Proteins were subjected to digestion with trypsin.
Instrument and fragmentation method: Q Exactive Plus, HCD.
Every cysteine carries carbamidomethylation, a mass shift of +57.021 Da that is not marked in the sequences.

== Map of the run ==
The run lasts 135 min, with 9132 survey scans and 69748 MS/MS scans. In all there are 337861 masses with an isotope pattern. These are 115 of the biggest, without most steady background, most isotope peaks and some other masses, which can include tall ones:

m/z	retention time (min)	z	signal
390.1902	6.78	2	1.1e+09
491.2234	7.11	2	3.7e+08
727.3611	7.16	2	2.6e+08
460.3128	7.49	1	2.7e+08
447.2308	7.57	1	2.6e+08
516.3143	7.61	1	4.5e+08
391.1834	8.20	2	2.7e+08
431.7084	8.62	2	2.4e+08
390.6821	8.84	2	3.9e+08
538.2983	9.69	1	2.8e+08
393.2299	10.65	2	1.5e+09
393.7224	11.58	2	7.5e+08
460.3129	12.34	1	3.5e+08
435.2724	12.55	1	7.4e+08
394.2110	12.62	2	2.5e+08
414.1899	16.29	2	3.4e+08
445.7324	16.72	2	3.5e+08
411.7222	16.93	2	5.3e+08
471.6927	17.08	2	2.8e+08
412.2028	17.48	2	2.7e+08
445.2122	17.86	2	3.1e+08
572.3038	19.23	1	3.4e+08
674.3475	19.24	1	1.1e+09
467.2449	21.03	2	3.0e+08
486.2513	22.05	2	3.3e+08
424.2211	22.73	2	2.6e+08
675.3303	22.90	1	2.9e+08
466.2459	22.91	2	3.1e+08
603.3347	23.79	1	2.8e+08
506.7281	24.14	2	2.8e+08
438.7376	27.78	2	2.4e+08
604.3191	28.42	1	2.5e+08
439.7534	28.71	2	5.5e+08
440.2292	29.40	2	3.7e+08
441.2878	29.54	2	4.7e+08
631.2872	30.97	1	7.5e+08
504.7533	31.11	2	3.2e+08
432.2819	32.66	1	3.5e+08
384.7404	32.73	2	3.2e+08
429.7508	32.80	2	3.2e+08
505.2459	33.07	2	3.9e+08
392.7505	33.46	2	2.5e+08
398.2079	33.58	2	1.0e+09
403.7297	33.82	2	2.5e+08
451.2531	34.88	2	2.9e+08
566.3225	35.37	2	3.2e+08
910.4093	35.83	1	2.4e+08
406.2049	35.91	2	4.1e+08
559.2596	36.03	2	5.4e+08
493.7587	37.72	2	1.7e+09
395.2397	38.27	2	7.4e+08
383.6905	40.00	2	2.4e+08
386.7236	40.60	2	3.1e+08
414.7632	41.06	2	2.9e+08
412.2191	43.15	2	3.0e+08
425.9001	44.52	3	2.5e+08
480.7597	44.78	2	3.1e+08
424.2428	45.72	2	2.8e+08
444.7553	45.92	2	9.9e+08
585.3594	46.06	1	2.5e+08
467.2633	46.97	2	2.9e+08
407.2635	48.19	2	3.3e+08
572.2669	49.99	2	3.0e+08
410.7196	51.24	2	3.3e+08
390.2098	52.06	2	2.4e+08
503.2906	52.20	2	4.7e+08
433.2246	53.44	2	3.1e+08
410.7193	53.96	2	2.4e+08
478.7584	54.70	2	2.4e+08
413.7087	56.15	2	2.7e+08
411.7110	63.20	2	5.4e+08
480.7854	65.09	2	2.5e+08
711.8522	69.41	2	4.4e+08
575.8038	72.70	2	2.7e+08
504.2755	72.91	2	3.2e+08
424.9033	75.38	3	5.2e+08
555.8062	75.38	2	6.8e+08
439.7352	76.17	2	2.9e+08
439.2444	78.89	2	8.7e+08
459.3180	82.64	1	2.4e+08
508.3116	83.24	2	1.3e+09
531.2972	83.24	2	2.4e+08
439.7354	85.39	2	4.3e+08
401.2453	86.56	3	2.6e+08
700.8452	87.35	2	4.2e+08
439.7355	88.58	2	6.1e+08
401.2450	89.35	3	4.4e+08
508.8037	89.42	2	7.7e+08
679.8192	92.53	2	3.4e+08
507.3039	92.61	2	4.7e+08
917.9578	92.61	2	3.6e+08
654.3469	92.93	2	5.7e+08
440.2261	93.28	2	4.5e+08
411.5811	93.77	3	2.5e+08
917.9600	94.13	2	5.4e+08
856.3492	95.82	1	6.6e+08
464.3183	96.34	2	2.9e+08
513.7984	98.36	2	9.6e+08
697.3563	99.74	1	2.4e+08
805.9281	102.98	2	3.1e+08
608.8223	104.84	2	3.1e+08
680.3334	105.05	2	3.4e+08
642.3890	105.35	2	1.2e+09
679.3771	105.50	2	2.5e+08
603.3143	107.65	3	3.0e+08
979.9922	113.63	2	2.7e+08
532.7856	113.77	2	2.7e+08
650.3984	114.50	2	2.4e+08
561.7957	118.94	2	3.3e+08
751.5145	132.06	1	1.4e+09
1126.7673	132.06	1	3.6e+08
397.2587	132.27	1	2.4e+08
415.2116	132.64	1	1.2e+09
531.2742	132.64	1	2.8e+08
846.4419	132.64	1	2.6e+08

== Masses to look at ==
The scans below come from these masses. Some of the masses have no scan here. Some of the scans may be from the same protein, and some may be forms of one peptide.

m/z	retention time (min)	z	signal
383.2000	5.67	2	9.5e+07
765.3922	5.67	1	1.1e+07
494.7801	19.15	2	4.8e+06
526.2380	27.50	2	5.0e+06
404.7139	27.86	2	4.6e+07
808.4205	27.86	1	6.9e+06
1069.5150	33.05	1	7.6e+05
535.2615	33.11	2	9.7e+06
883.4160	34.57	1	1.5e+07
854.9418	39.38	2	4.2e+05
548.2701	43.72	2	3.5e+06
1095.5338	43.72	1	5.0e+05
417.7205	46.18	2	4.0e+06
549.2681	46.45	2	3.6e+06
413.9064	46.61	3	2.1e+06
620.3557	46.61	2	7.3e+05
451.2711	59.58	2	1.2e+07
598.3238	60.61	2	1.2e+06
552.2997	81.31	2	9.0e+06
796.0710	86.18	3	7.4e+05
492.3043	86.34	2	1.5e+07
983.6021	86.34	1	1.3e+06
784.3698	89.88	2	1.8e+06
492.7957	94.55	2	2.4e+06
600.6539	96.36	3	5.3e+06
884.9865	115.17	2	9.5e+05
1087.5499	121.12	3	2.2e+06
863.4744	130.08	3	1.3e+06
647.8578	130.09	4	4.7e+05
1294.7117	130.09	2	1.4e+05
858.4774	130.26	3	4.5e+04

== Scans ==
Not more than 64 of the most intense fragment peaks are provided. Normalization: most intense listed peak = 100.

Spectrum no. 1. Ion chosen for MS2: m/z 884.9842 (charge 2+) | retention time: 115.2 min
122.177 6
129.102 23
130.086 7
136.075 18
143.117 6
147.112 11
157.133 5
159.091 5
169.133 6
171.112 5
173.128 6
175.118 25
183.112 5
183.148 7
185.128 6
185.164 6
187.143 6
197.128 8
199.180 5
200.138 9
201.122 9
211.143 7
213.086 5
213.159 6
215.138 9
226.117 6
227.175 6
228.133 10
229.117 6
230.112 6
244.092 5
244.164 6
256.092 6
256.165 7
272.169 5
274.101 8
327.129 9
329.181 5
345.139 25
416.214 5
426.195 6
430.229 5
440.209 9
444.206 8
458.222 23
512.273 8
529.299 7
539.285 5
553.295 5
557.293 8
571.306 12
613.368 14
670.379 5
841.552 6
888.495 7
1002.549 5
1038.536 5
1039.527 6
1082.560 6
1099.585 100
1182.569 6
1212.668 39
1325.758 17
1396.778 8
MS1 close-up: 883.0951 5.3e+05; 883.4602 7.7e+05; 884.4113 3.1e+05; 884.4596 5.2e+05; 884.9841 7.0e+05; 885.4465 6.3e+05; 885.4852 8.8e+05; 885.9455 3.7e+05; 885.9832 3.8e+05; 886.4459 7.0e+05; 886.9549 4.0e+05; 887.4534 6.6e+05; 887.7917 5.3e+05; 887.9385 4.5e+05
Peak assignments:
mz,ion
175.12,y1 +R
613.37,y5
888.50,y7 +FQ
1002.55,y8 +N
1099.59,y9 +P
1212.67,y10 +L
1325.76,y11 +I
1396.78,y12 +A
444.21,b5
557.29,b6 +I
670.38,b7 +L
1082.56,y9-NH3
426.20,b5-H2O
539.29,b6-H2O
416.21,a5
529.30,a6
230.11,internal-SAA
256.09,internal-N(deam)SA-H2O
256.17,internal-AAI
274.10,internal-N(deam)SA
345.14,internal-N(deam)SAA
Match: VN(deam)SAAILPNFQPILDR, high, 95%

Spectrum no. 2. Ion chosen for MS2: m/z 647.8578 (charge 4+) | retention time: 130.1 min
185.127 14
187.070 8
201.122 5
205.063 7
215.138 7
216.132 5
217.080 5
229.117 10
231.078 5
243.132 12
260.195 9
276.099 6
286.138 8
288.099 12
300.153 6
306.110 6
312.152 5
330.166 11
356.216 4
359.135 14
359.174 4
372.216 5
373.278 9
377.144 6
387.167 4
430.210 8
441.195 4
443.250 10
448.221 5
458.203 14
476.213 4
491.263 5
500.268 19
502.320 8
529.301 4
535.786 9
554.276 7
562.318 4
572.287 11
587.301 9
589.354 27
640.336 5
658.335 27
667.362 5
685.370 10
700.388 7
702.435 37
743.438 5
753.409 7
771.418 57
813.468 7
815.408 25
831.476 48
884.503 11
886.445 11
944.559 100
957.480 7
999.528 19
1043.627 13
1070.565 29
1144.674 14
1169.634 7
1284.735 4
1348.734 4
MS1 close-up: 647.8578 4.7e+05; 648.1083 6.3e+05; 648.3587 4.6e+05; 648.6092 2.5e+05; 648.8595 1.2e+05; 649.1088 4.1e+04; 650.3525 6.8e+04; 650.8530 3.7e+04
Peak assignments:
mz,ion
260.20,y2 +IK
373.28,y3 +L
502.32,y4 +E
589.35,y5 +S
702.44,y6 +L
831.48,y7 +E
944.56,y8 +L
1043.63,y9 +V
1144.67,y10 +T
1348.73,y12 +GM(ox)
185.13,b2 +AL
658.34,b6
771.42,b7 +I
884.50,b8 +L
999.53,b9 +D
500.27,b9(2+)
1070.57,b10 +A
535.79,b10(2+)
1169.63,b11 +V
813.47,y7-H2O
1284.74,y12-CH4SO
753.41,b7-H2O
491.26,b9-H2O(2+)
187.07,internal-DA
201.12,internal-LS
205.06,internal-GM(ox)
215.14,internal-EI-CO
216.13,internal-SK
217.08,internal-SE
229.12,internal-LD
243.13,internal-EI
276.10,internal-AGM(ox)
286.14,internal-DAV
288.10,internal-GM(ox)T-H2O
300.15,internal-LDA
306.11,internal-GM(ox)T
312.15,internal-ELS-H2O
330.17,internal-ELS
356.22,internal-EIL
377.14,internal-AGM(ox)T
443.25,internal-TVLE
Match: ALSKEEILDAVAGM(ox)TVLELSELIK, very high, 99%

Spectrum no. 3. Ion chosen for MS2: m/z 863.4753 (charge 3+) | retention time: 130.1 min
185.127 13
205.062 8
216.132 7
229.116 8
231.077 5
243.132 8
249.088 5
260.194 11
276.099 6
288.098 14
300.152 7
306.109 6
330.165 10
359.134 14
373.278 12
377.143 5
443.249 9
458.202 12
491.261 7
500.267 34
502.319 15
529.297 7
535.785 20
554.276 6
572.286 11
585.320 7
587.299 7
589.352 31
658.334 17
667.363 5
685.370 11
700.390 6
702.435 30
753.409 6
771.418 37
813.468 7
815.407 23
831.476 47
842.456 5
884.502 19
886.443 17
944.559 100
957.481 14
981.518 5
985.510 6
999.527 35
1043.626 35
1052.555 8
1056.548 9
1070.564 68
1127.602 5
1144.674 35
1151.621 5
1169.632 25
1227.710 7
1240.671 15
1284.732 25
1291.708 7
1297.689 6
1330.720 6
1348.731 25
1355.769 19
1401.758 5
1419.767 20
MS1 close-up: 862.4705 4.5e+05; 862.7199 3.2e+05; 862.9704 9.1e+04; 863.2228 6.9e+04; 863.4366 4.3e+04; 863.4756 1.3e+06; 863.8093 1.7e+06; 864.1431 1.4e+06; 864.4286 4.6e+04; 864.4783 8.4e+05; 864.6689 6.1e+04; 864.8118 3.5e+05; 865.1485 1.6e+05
Same neutral mass as scan 2, at another charge and at about the same time. The peaks in common include that scan's y4, y5, y6, y7, y8, y9, y10 and y12.
Peak assignments:
mz,ion
260.19,y2 +IK
373.28,y3 +L
502.32,y4 +E
589.35,y5 +S
702.44,y6 +L
831.48,y7 +E
944.56,y8 +L
1043.63,y9 +V
1144.67,y10 +T
1291.71,y11 +M(ox)
1348.73,y12 +G
1419.77,y13 +A
185.13,b2 +AL
529.30,b5 +SKE
658.33,b6 +E
771.42,b7 +I
884.50,b8 +L
999.53,b9 +D
500.27,b9(2+)
1070.56,b10 +A
535.79,b10(2+)
1169.63,b11 +V
585.32,b11(2+)
1240.67,b12 +A
1297.69,b13 +G
813.47,y7-H2O
1227.71,y11-CH4SO
1284.73,y12-CH4SO
1330.72,y12-H2O
1355.77,y13-CH4SO
1401.76,y13-H2O
753.41,b7-H2O
981.52,b9-H2O
491.26,b9-H2O(2+)
1052.56,b10-H2O
1151.62,b11-H2O
205.06,internal-GM(ox)
216.13,internal-SK
229.12,internal-LD
231.08,internal-M(ox)T-H2O
243.13,internal-EI
249.09,internal-M(ox)T
276.10,internal-AGM(ox)
288.10,internal-GM(ox)T-H2O
300.15,internal-LDA
306.11,internal-GM(ox)T
330.17,internal-ELS
377.14,internal-AGM(ox)T
443.25,internal-TVLE
Match: ALSKEEILDAVAGM(ox)TVLELSELIK, very high, 99%

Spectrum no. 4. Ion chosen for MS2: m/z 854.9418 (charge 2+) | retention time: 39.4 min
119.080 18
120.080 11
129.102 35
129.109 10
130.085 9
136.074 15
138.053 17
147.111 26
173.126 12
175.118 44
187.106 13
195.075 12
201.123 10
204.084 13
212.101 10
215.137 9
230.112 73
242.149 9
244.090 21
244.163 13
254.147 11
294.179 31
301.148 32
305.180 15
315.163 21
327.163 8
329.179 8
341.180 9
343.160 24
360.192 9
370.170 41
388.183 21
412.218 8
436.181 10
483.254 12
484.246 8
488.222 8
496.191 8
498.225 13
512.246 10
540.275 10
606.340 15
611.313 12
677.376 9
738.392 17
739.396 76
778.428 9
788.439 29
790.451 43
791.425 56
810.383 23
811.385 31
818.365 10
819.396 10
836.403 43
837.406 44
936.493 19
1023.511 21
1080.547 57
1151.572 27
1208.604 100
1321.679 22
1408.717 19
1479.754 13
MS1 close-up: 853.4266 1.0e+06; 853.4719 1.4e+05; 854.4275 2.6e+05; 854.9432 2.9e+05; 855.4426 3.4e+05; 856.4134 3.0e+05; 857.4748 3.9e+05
Peak assignments:
mz,ion
147.11,y1 +K
305.18,y3 +SA
606.34,y6 +TTV
677.38,y7 +A
778.43,y8 +T
936.49,y10 +GT
1080.55,y12 +GS
1151.57,y13 +A
1208.60,y14 +G
1321.68,y15 +I
1408.72,y16 +S
1479.75,y17 +A
230.11,b2 +TQ
301.15,b3 +A
388.18,b4 +S
129.10,y1-H2O
130.09,y1-NH3
201.12,y2-NH3
212.10,b2-H2O
370.17,b4-H2O
483.25,b5-H2O
540.28,b6-H2O
611.31,b7-H2O
187.11,internal-VS
242.15,internal-IGA
329.18,internal-ASIG
Match: TQASIGAGSGTTATTVSAK, very high, 99%

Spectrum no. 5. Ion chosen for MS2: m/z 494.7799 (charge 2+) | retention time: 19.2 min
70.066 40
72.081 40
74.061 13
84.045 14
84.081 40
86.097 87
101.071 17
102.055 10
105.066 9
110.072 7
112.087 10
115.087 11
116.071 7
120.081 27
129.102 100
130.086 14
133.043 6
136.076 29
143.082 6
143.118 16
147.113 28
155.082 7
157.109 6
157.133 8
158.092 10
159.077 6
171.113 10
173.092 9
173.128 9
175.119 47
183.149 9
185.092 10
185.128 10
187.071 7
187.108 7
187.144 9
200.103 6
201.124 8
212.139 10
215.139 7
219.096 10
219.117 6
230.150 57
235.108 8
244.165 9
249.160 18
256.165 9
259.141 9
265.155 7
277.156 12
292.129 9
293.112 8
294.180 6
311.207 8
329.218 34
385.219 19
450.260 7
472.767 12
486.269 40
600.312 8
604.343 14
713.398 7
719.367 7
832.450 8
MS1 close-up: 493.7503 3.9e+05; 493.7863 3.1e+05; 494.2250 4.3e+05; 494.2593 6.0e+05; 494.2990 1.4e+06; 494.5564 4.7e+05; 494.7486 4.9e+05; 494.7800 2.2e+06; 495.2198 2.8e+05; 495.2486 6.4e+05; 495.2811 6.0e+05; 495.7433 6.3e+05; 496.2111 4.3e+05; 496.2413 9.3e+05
Peak assignments:
mz,ion
175.12,y1 +R
604.34,y5
719.37,y6 +N(deam)
832.45,y7 +I
385.22,b3 +RIN(deam)
600.31,b5 +NT
713.40,b6 +L
157.11,y1-H2O
158.09,y1-NH3
259.14,y2-NH3
486.27,precursor-NH3(2+)
74.06,immonium T
86.10,immonium L/I
112.09,immonium R-NH3
Match: RIN(deam)NTLTR, very high, 99%

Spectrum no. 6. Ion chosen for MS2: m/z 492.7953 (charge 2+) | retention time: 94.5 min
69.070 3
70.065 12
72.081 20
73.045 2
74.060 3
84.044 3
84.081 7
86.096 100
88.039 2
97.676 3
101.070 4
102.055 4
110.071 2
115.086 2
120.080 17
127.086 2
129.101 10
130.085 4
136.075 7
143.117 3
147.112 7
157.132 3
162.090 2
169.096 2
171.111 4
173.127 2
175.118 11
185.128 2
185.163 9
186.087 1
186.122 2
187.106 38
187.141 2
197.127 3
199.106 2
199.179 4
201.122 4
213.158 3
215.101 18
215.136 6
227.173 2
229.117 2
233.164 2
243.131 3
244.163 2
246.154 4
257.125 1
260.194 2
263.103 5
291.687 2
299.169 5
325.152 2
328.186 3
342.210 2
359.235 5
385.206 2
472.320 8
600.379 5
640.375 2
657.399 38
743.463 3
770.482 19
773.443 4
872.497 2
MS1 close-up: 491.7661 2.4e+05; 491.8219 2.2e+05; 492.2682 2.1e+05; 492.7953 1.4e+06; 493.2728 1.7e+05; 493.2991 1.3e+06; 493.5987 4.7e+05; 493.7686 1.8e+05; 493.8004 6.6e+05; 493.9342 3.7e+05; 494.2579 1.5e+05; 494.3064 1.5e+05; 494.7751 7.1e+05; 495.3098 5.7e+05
Peak assignments:
mz,ion
175.12,y1 +R
246.15,y2 +A
359.24,y3 +L
472.32,y4 +I
600.38,y5 +Q
657.40,y6 +G
770.48,y7 +I
215.10,b2 +N(deam)V
328.19,b3 +I
385.21,b4 +G
342.21,y3-NH3
640.38,y6-NH3
88.04,a1
187.11,a2
143.12,internal-IG-CO
157.13,internal-LA-CO
171.11,internal-IG
185.13,internal-LA
185.16,internal-VI-CO
186.09,internal-GQ
199.18,internal-IL-CO
213.16,internal-VI
227.17,internal-IL
299.17,internal-IGQ
72.08,immonium V
84.04,immonium Q-NH3
86.10,immonium L/I
101.07,immonium Q
Match: N(deam)VIGQILAR, very high, 98%

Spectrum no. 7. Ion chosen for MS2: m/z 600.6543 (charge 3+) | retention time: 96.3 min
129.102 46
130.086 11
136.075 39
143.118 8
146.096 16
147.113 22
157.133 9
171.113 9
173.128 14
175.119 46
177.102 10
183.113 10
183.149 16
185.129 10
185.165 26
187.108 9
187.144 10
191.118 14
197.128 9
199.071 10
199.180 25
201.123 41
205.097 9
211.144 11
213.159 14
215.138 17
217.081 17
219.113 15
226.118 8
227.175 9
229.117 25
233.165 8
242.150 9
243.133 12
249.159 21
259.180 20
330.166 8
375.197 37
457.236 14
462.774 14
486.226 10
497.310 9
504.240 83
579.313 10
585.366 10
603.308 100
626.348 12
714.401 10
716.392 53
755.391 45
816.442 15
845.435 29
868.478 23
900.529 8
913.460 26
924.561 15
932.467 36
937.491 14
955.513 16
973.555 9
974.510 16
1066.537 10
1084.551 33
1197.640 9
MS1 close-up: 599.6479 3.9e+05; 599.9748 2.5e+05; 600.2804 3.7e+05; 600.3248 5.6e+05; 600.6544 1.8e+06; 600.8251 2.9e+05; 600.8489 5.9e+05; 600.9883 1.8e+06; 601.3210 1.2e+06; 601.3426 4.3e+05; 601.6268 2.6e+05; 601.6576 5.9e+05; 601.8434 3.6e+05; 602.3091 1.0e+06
Peak assignments:
mz,ion
175.12,y1 +R
375.20,y3 +AE
504.24,y4 +E
603.31,y5 +V
716.39,y6 +L
845.44,y7 +E
932.47,y8 +S
242.15,b5(2+)
626.35,b6 +E(me)
755.39,b7 +E
868.48,b8 +L
955.51,b9 +S
1084.55,b10 +E
1197.64,b11 +L
486.23,y4-H2O
937.49,b9-H2O
1066.54,b10-H2O
173.13,internal-LS-CO
183.11,internal-LS-H2O
185.17,internal-LV-CO
187.11,internal-SV
199.07,internal-SE-H2O
201.12,internal-LS
213.16,internal-LV
215.14,internal-VE(me)-CO
217.08,internal-SE
229.12,internal-VE
243.13,internal-VE(me)
330.17,internal-SVE(me)
Match: KPASVE(me)ELSELVEAER, low, 40% or K(me)PASVEELSELVEAER, very low, 25% or none of these, very low, 35%
The doubt is over which residue is modified.

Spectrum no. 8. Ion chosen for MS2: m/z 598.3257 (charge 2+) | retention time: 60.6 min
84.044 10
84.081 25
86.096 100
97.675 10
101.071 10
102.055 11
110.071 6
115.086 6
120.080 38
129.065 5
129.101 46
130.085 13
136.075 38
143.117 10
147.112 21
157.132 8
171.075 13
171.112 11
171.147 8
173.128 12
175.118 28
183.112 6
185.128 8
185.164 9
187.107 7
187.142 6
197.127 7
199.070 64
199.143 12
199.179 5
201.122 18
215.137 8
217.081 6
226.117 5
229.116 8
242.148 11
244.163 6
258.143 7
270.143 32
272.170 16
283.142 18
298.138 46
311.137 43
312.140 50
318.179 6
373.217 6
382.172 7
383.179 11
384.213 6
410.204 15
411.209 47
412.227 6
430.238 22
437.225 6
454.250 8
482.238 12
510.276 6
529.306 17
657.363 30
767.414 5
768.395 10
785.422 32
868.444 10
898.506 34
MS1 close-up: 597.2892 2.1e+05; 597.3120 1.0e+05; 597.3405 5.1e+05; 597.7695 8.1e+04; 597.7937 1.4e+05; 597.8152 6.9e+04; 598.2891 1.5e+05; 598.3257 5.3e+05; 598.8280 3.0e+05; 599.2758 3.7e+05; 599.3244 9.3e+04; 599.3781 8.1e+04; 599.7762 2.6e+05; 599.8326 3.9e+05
Peak assignments:
mz,ion
175.12,y1 +R
272.17,y2 +P
373.22,y3 +T
430.24,y4 +G
529.31,y5 +V
657.36,y6 +Q
785.42,y7 +Q
898.51,y8 +L
199.07,b2 +(+26)-DG
298.14,b3 +V
412.23,y4-H2O
767.41,y7-H2O
768.40,y7-NH3
384.21,y7-H2O(2+)
171.08,a2
270.14,a3
242.15,internal-LQ
258.14,internal-VGT
84.04,immonium Q-NH3
86.10,immonium L/I
101.07,immonium Q
Match: (+26)-DGVLQQVGTPR, high, 85% or none of these, very low, 15%

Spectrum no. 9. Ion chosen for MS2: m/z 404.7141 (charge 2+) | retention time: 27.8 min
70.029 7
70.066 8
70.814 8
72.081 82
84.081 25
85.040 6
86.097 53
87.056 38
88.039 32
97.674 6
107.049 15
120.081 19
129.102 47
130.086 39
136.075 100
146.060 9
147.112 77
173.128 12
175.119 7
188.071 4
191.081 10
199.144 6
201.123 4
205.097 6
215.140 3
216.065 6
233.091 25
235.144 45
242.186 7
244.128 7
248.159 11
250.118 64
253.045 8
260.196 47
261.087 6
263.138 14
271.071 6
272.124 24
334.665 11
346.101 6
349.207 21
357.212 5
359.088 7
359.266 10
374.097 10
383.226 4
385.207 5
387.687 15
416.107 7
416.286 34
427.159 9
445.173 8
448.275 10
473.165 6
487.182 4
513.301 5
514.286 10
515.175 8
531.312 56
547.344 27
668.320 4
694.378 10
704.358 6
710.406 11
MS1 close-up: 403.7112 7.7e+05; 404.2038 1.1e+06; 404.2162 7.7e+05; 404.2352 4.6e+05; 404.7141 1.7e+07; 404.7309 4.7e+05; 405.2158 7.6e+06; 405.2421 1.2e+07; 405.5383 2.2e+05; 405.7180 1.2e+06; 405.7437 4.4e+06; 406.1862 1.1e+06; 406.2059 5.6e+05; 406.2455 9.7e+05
Peak assignments:
mz,ion
147.11,y1 +K
260.20,y2 +L
359.27,y3 +V
416.29,y4 +G
531.31,y5 +D
694.38,y6 +Y
129.10,y1-H2O
130.09,y1-NH3
242.19,y2-H2O
513.30,y5-H2O
514.29,y5-NH3
261.09,b2-NH3
87.06,a1
250.12,a2
272.12,internal-DGV
385.21,internal-DGVL
72.08,immonium V
84.08,immonium K-NH3
86.10,immonium L/I
88.04,immonium D
136.08,immonium Y
Match: NYDGVLK, very high, 99%

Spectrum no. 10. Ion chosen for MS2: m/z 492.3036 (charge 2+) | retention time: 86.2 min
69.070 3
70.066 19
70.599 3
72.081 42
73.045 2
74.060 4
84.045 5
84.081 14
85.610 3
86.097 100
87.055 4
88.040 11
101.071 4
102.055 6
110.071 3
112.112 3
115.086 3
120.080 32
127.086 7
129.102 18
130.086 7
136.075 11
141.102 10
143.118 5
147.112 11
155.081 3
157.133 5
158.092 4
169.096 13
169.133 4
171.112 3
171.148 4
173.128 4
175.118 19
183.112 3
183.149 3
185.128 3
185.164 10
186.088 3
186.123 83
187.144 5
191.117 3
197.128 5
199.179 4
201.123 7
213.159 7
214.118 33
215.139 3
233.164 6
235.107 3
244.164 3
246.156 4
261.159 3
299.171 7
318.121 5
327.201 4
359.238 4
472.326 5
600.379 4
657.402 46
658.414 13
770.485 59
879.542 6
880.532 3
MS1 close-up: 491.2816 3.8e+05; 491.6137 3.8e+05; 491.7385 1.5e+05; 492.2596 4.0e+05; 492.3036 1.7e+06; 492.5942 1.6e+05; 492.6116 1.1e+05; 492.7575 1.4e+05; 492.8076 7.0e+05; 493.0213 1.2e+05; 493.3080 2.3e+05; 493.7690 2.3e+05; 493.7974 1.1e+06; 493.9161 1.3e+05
Relative to scan 6, this peptide measures about 0.98 Da lighter. The peaks in common include scan 6's y1, y2, y3, y4, y5, y6 and y7. Moved by the same mass: scan 6's b2 to 214.12, b3 to 327.20.
Peak assignments:
mz,ion
175.12,y1 +R
246.16,y2 +A
359.24,y3 +L
472.33,y4 +I
600.38,y5 +Q
657.40,y6 +G
770.49,y7 +I
214.12,b2 +NV
327.20,b3 +I
158.09,y1-NH3
87.06,a1
186.12,a2
143.12,internal-IG-CO
157.13,internal-LA-CO
171.11,internal-IG
185.13,internal-LA
185.16,internal-VI-CO
186.09,internal-GQ
213.16,internal-VI
299.17,internal-IGQ
72.08,immonium V
84.05,immonium Q-NH3
86.10,immonium L/I
101.07,immonium Q
Match: NVIGQILAR, very high, 99%

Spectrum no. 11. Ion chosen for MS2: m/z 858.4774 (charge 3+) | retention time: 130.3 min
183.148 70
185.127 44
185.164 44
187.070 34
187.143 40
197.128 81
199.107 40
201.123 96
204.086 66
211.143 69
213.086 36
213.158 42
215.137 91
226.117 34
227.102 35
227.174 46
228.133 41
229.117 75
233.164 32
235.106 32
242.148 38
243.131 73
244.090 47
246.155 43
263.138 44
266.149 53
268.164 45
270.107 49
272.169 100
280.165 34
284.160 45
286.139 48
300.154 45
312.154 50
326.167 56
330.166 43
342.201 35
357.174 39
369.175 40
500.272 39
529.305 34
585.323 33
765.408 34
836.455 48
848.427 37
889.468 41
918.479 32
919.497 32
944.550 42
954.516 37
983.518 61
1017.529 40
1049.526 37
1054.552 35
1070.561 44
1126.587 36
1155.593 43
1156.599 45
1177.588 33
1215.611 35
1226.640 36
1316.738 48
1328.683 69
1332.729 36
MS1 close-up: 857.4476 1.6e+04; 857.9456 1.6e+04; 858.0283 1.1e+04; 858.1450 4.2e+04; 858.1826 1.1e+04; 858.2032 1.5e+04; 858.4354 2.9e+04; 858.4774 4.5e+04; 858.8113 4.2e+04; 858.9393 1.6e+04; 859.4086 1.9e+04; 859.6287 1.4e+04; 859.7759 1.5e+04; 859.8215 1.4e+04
Peak assignments:
mz,ion
187.14,y3(2+) +LIK
944.55,y8
1332.73,y12
185.13,b2 +AL
529.31,b5 +SKE
500.27,b9(2+)
1070.56,b10 +A
585.32,b11(2+) +V
765.41,b15(2+)
836.46,y16-NH3(2+)
983.52,b19-H2O(2+)
Match: ALSKEEILDAVAGMTVLELSELIK with an M+1 precursor, low, 45% or none of these, low, 55%

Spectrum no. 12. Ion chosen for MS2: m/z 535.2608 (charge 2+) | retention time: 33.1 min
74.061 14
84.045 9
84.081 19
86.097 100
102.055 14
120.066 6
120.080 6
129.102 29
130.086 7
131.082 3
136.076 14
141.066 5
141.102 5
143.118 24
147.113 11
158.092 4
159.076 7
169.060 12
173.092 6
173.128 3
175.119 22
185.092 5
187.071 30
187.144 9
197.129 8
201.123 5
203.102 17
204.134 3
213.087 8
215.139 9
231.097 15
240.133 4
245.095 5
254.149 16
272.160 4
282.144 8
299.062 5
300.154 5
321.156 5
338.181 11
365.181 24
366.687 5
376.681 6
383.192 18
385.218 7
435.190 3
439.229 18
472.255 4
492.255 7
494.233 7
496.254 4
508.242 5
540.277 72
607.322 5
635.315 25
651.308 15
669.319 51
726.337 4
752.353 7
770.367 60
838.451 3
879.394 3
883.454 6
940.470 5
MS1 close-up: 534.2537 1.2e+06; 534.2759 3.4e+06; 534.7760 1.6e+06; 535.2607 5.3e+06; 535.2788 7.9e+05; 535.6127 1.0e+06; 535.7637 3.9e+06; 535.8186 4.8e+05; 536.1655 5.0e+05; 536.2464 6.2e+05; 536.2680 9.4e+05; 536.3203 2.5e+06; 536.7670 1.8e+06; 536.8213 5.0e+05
Peak assignments:
mz,ion
175.12,y1 +R
338.18,y2 +Y
439.23,y3 +T
540.28,y4 +T
669.32,y5 +E
770.37,y6 +T
883.45,y7 +L
940.47,y8 +G
187.07,b2 +EG
300.15,b3 +L
158.09,y1-NH3
321.16,y2-NH3
651.31,y5-H2O
752.35,y6-H2O
376.68,y6-H2O(2+)
169.06,b2-H2O
282.14,b3-H2O
383.19,b4-H2O
102.06,a1
159.08,a2
272.16,a3
185.09,internal-TT-H2O
187.14,internal-LT-CO
197.13,internal-LT-H2O
203.10,internal-TT
213.09,internal-TE-H2O
215.14,internal-LT
231.10,internal-TE
74.06,immonium T
84.05,immonium E-H2O
86.10,immonium L/I
136.08,immonium Y
Match: EGLTETTYR, very high, 99%

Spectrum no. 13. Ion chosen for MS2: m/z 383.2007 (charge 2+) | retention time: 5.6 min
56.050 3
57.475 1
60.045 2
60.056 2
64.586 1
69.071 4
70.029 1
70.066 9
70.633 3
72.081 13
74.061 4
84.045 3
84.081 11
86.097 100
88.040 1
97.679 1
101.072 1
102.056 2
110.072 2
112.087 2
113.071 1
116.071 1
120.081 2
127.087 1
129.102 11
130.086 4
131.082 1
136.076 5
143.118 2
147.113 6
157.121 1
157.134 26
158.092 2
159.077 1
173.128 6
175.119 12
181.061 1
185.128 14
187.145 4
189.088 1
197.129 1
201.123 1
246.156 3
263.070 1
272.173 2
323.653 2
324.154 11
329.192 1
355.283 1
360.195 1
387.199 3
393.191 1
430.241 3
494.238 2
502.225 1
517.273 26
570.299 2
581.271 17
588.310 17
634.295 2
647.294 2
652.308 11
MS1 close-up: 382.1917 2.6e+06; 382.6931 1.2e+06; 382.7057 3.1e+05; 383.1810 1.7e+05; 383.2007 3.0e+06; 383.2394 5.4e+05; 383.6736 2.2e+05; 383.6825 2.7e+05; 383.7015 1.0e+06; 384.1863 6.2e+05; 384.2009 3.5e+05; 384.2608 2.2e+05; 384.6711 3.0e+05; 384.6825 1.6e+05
Peak assignments:
mz,ion
175.12,y1 +R
246.16,y2 +A
393.19,y3 +M(ox)
494.24,y4 +T
581.27,y5 +S
652.31,y6 +A
185.13,b2 +IA
158.09,y1-NH3
329.19,y3-CH4SO
430.24,y4-CH4SO
517.27,y5-CH4SO
588.31,y6-CH4SO
634.30,y6-H2O
157.13,a2
131.08,internal-AS-CO
159.08,internal-AS
189.09,internal-ST
60.05,immonium S
74.06,immonium T
86.10,immonium L/I
112.09,immonium R-NH3
Match: IASTM(ox)AR, high, 95%

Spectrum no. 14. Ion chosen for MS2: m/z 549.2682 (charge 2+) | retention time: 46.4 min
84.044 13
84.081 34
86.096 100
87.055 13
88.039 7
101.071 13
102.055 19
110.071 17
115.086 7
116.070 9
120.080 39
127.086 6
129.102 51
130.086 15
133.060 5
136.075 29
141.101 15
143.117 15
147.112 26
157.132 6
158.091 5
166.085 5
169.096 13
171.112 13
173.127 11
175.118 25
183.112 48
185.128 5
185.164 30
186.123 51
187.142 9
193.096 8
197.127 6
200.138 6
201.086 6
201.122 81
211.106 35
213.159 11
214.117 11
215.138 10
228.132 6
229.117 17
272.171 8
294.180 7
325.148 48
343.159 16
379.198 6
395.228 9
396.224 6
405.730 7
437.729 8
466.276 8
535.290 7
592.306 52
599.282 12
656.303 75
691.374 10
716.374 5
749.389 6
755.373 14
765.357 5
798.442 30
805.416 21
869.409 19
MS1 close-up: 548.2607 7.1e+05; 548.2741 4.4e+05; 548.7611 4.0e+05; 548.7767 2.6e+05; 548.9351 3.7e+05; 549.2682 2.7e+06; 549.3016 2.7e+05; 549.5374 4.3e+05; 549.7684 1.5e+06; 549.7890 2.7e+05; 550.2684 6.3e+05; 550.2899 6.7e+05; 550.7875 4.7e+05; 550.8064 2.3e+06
Peak assignments:
mz,ion
147.11,y1 +K
294.18,y2 +F
395.23,y3 +T
599.28,y5 +GM(ox)
656.30,y6 +G
755.37,y7 +V
869.41,y8 +N
229.12,b2 +EV
343.16,b3 +N
129.10,y1-H2O
130.09,y1-NH3
592.31,y6-CH4SO
691.37,y7-CH4SO
805.42,y8-CH4SO
211.11,b2-H2O
325.15,b3-H2O
102.06,a1
201.12,a2
214.12,internal-VGG
84.04,immonium E-H2O
84.08,immonium K-NH3
87.06,immonium N
120.08,immonium F
Match: EVNVGGM(ox)TFK, very high, 99%

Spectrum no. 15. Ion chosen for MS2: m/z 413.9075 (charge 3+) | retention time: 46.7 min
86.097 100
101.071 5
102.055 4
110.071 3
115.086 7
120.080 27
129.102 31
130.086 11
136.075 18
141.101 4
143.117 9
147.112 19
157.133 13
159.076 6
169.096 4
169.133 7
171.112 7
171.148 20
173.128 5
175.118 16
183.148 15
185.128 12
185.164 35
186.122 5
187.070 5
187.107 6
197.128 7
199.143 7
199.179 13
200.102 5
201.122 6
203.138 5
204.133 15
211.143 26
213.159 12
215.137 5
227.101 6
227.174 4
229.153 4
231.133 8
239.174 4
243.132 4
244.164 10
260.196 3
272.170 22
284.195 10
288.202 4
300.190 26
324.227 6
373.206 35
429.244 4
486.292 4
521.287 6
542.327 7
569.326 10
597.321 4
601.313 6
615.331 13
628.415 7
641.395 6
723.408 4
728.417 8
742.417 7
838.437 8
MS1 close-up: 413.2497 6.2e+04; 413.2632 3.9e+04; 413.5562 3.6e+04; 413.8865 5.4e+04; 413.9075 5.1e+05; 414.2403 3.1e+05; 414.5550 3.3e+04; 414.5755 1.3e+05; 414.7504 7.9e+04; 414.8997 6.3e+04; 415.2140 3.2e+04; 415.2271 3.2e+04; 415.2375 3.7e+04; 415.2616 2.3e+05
Peak assignments:
mz,ion
147.11,y1 +K
204.13,y2 +G
742.42,y7
521.29,y10(2+) +DAL
199.14,b2 +VV
129.10,y1-H2O
130.09,y1-NH3
186.12,y2-H2O
187.11,y2-NH3
171.15,a2
86.10,immonium L/I
Match: VVDALGRPIDGK, high, 90%

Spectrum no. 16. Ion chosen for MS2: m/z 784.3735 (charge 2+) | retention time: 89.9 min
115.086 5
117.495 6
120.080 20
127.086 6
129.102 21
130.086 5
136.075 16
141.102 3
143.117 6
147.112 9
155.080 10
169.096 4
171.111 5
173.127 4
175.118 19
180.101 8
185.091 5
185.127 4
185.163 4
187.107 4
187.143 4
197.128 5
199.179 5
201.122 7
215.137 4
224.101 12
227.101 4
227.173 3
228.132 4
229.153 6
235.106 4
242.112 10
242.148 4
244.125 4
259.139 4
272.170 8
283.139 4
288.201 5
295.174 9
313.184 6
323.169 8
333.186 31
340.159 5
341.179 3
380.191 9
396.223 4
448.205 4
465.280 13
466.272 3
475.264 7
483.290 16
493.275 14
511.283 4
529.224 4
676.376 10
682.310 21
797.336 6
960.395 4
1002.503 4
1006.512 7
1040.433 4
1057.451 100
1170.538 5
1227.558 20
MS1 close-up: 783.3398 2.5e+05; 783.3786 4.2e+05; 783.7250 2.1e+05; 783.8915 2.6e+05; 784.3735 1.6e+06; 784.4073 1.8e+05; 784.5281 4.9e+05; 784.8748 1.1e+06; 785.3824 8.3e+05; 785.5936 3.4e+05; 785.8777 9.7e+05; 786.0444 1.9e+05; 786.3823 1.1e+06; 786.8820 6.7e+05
Peak assignments:
mz,ion
175.12,y1 +R
333.19,y3 +GT
682.31,y6 +FSD
797.34,y7 +D
960.40,y8 +Y
1057.45,y9 +P
529.22,y9(2+)
1170.54,y10 +I
1227.56,y11 +G
155.08,b2 +GP
242.11,b3 +S
341.18,b4 +V
511.28,b6 +GI
259.14,y2-NH3
1040.43,y9-NH3
224.10,b3-H2O
323.17,b4-H2O
380.19,b5-H2O
493.28,b6-H2O
127.09,a2
313.18,a4
483.29,a6
143.12,internal-GI-CO
169.10,internal-SV-H2O
171.11,internal-GI
185.09,internal-PS
187.11,internal-SV
235.11,internal-FS
244.13,internal-SVG
120.08,immonium F
136.08,immonium Y
Match: GPSVGIPYDFSDGTR, very high, 99%

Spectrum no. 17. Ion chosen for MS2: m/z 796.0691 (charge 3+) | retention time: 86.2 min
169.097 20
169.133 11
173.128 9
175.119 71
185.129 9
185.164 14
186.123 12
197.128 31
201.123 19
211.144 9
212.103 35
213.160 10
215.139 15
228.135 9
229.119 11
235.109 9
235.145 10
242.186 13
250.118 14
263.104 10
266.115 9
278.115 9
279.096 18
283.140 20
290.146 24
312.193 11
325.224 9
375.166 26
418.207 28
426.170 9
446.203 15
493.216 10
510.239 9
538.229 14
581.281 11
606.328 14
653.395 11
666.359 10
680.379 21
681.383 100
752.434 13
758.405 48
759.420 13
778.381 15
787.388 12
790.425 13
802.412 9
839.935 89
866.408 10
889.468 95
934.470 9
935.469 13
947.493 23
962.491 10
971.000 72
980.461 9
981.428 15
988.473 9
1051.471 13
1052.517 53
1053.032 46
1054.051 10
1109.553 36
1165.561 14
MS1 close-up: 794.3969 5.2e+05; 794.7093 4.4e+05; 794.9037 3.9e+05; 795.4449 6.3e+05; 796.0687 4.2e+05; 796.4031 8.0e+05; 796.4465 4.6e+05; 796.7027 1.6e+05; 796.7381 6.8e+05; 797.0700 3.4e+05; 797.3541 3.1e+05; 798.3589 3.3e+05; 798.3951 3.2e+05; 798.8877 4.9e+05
Peak assignments:
mz,ion
175.12,y1 +R
290.15,y2 +D
947.49,y8
758.41,y13(2+)
839.94,y14(2+) +Y
889.47,y15(2+) +V
971.00,y16(2+) +Y
1109.55,y18(2+) +NY
169.10,b2 +AP
283.14,b3 +N
446.20,b4 +Y
962.49,y16-NH3(2+)
266.12,b3-NH3
418.21,a4
185.16,internal-VL-CO
201.12,internal-LD-CO
212.10,internal-PN
213.16,internal-VL
228.14,internal-QV
229.12,internal-LD
250.12,internal-NY-CO
278.12,internal-NY
375.17,internal-PNY
538.23,internal-PNYY
Match: APNYYVYGQVQRPGQYVLDR, high, 90%

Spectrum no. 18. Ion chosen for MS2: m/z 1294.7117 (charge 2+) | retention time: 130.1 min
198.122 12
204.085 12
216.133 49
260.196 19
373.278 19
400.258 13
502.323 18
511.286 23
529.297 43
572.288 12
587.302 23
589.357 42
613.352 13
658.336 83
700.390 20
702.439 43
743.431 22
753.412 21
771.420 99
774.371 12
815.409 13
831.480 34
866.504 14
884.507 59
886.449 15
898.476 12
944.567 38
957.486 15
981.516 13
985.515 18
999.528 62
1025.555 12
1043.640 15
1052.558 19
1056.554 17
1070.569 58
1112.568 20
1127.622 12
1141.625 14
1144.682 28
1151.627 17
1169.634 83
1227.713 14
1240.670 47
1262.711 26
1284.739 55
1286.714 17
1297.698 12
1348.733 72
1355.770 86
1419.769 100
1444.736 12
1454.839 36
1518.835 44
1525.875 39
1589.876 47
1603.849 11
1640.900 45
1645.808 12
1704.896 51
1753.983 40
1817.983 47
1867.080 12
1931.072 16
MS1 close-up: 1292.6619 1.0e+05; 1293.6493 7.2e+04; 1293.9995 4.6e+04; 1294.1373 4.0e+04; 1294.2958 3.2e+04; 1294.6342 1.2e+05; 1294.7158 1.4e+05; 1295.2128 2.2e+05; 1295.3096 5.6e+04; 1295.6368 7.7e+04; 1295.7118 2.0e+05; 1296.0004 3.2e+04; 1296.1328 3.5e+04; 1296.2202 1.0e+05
Same neutral mass as scan 3, in a different charge state and at about the same time. Shared peaks include scan 3's y5, y6, y7, y8, y9, y10, y12 and y13.
Peak assignments:
mz,ion
260.20,y2 +IK
373.28,y3 +L
502.32,y4 +E
589.36,y5 +S
702.44,y6 +L
831.48,y7 +E
944.57,y8 +L
1043.64,y9 +V
1144.68,y10 +T
1348.73,y12 +GM(ox)
1419.77,y13 +A
1518.84,y14 +V
1589.88,y15 +A
1704.90,y16 +D
1817.98,y17 +L
1931.07,y18 +I
400.26,b4
529.30,b5 +E
658.34,b6 +E
771.42,b7 +I
884.51,b8 +L
999.53,b9 +D
1070.57,b10 +A
1169.63,b11 +V
1240.67,b12 +A
1297.70,b13 +G
1444.74,b14 +M(ox)
1227.71,y11-CH4SO
1284.74,y12-CH4SO
1355.77,y13-CH4SO
1454.84,y14-CH4SO
1525.88,y15-CH4SO
1640.90,y16-CH4SO
1753.98,y17-CH4SO
1867.08,y18-CH4SO
511.29,b5-H2O
753.41,b7-H2O
866.50,b8-H2O
981.52,b9-H2O
1052.56,b10-H2O
1151.63,b11-H2O
743.43,a7
1262.71,precursor-CH4SO(2+)
198.12,internal-SK-H2O
216.13,internal-SK
Match: ALSKEEILDAVAGM(ox)TVLELSELIK, very high, 99%

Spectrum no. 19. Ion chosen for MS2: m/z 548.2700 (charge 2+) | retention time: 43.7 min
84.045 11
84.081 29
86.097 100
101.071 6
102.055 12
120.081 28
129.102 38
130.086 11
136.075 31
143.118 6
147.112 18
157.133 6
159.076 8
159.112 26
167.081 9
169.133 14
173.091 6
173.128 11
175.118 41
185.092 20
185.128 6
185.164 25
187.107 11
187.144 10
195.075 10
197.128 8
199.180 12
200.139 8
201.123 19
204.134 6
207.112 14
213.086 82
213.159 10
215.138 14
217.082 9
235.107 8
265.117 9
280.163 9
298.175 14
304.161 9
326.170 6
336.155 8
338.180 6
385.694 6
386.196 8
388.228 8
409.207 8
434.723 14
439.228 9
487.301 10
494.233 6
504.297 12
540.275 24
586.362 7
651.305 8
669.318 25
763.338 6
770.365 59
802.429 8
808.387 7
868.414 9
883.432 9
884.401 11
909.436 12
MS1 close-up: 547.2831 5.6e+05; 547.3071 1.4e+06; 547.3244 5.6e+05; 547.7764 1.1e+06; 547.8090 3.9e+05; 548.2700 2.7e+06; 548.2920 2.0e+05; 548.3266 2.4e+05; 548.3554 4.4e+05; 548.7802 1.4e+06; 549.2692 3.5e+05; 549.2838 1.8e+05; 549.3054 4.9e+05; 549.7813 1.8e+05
Compared with scan 12, the neutral mass is about 26.02 Da heavier. Recurring here: scan 12's y1, y2, y3, y4, y5 and y6. Moved by the same mass: that scan's b2 to 213.09, b3 to 326.17.
Peak assignments:
mz,ion
175.12,y1 +R
338.18,y2 +Y
439.23,y3 +T
540.28,y4 +T
669.32,y5 +E
770.37,y6 +T
213.09,b2 +(+26)-EG
326.17,b3 +L
651.31,y5-H2O
195.08,b2-H2O
409.21,b4-H2O
185.09,a2
298.18,a3
187.14,internal-LT-CO
197.13,internal-LT-H2O
215.14,internal-LT
265.12,internal-TY
84.05,immonium E-H2O
86.10,immonium L/I
102.06,immonium E
136.08,immonium Y
Match: (+26)-EGLTETTYR, high, 85% or none of these, very low, 15%

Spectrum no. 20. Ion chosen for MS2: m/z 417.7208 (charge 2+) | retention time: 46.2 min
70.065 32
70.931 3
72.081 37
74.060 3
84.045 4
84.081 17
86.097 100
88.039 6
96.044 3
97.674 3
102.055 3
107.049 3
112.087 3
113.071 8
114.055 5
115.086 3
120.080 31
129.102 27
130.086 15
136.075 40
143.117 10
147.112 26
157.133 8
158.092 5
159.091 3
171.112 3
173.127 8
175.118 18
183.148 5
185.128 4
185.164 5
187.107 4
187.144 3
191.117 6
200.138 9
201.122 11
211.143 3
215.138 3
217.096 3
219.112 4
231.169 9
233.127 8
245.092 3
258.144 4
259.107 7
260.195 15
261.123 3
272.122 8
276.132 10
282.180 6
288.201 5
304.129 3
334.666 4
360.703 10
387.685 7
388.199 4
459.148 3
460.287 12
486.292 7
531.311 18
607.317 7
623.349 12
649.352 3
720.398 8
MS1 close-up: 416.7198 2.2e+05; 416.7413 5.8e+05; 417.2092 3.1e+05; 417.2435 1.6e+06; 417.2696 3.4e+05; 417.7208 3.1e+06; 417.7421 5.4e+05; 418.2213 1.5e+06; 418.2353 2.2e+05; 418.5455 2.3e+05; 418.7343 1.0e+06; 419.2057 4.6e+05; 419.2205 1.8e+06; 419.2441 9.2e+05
Peak assignments: no assignments
Match: unknown

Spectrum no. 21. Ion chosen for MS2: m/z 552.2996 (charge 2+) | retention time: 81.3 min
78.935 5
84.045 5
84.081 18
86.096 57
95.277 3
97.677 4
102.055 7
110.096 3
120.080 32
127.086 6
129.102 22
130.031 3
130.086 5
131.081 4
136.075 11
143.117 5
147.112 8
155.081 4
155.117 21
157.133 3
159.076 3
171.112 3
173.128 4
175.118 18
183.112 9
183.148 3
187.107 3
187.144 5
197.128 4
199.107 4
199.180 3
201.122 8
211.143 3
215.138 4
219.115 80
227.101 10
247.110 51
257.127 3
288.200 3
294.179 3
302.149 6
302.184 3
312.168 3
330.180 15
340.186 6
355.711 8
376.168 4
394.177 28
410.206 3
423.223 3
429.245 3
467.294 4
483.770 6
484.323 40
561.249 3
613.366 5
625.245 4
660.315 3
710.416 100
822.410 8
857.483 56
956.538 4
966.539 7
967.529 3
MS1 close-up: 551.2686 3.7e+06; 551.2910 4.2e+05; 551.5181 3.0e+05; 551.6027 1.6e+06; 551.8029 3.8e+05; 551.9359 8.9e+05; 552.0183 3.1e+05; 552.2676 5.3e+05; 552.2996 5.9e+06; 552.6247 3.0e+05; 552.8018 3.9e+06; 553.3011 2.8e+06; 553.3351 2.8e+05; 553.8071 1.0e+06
Peak assignments:
mz,ion
175.12,y1 +R
288.20,y2 +I
484.32,y4 +PV
613.37,y5 +E
710.42,y6 +P
355.71,y6(2+)
857.48,y7 +F
429.25,y7(2+)
247.11,b2 +M(ox)V
394.18,b3 +F
467.29,y4-NH3
183.11,b2-CH4SO
330.18,b3-CH4SO
376.17,b3-H2O
219.12,a2
197.13,internal-PV
199.11,internal-PE-CO
227.10,internal-PE
423.22,internal-PEPV
84.05,immonium E-H2O
86.10,immonium L/I
102.06,immonium E
120.08,immonium F
Match: M(ox)VFPEPVIR, very high, 99%

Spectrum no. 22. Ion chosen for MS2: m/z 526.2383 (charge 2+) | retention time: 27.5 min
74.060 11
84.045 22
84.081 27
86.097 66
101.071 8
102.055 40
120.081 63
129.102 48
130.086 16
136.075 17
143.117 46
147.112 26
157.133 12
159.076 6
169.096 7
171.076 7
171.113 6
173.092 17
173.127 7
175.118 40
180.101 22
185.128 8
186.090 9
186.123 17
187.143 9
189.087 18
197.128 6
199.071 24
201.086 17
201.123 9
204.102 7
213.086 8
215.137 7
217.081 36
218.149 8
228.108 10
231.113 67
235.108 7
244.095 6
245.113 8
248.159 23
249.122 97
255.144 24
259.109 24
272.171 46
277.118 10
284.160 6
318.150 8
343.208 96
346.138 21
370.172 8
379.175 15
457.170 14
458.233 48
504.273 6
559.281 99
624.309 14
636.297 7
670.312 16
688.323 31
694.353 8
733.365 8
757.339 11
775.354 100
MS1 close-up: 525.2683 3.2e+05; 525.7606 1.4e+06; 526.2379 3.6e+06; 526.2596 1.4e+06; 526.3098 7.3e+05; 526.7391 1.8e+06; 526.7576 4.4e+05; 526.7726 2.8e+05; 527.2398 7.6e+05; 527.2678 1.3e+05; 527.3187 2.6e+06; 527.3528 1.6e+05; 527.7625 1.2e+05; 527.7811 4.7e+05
Peak assignments:
mz,ion
175.12,y1 +R
272.17,y2 +P
343.21,y3 +A
458.23,y4 +D
559.28,y5 +T
688.32,y6 +E
775.35,y7 +S
277.12,b2 +EF
255.14,y2-NH3
670.31,y6-H2O
757.34,y7-H2O
379.18,y7-H2O(2+)
259.11,b2-H2O
346.14,b3-H2O
102.06,a1
249.12,a2
169.10,internal-AP
189.09,internal-SE-CO
199.07,internal-SE-H2O
217.08,internal-SE
235.11,internal-FS
74.06,immonium T
84.05,immonium E-H2O
120.08,immonium F
Match: EFSETDAPR, very high, 99%

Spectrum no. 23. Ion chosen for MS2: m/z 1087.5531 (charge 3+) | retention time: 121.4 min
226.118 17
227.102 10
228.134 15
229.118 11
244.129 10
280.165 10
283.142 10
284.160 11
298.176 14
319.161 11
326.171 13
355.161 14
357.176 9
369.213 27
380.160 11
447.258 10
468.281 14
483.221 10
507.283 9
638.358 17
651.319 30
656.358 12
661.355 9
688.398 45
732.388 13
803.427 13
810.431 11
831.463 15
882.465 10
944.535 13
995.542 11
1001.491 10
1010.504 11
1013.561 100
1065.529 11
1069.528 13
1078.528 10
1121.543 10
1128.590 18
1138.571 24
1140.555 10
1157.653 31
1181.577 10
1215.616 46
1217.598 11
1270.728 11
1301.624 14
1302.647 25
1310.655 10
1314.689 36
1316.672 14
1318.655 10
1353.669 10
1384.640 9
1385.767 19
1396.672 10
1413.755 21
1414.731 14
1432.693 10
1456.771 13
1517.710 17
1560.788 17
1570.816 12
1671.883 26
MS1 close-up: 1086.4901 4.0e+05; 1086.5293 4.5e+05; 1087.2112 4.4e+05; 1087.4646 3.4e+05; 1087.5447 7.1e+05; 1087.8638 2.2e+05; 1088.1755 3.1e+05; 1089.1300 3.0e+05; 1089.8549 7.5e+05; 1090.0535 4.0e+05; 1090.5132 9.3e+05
Peak assignments:
mz,ion
1013.56,y10
507.28,y10(2+)
355.16,b4
1215.62,b14
1302.65,b15 +S
995.54,y10-H2O
Match: DPAAVVFGTGGSVGSQDWMKAALTARAAGVDPR with an M+2 precursor, low, 45% or none of these, low, 55%

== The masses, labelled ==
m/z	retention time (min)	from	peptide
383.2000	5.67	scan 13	IASTM(ox)AR
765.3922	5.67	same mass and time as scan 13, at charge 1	IASTM(ox)AR
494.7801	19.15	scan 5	RIN(deam)NTLTR
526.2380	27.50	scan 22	EFSETDAPR
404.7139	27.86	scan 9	NYDGVLK
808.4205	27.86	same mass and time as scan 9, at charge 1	NYDGVLK
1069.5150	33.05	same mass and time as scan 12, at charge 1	EGLTETTYR
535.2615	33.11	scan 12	EGLTETTYR
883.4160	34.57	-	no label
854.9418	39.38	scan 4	TQASIGAGSGTTATTVSAK
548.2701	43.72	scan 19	(+26)-EGLTETTYR
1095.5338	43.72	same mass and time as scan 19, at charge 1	(+26)-EGLTETTYR
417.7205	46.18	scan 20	no label
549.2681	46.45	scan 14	EVNVGGM(ox)TFK
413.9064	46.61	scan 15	VVDALGRPIDGK
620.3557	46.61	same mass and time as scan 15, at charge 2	VVDALGRPIDGK
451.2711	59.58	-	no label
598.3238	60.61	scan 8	(+26)-DGVLQQVGTPR
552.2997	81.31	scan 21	M(ox)VFPEPVIR
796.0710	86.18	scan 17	APNYYVYGQVQRPGQYVLDR
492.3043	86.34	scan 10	NVIGQILAR
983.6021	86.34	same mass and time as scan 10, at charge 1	NVIGQILAR
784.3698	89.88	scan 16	GPSVGIPYDFSDGTR
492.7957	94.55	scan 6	N(deam)VIGQILAR
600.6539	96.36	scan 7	KPASVE(me)ELSELVEAER (only a guess)
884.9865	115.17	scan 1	VN(deam)SAAILPNFQPILDR
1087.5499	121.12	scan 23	DPAAVVFGTGGSVGSQDWMKAALTARAAGVDPR with an M+2 precursor (only a guess)
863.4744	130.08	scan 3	ALSKEEILDAVAGM(ox)TVLELSELIK
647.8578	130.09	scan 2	ALSKEEILDAVAGM(ox)TVLELSELIK
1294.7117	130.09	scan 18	ALSKEEILDAVAGM(ox)TVLELSELIK
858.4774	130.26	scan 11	ALSKEEILDAVAGMTVLELSELIK with an M+1 precursor (only a guess)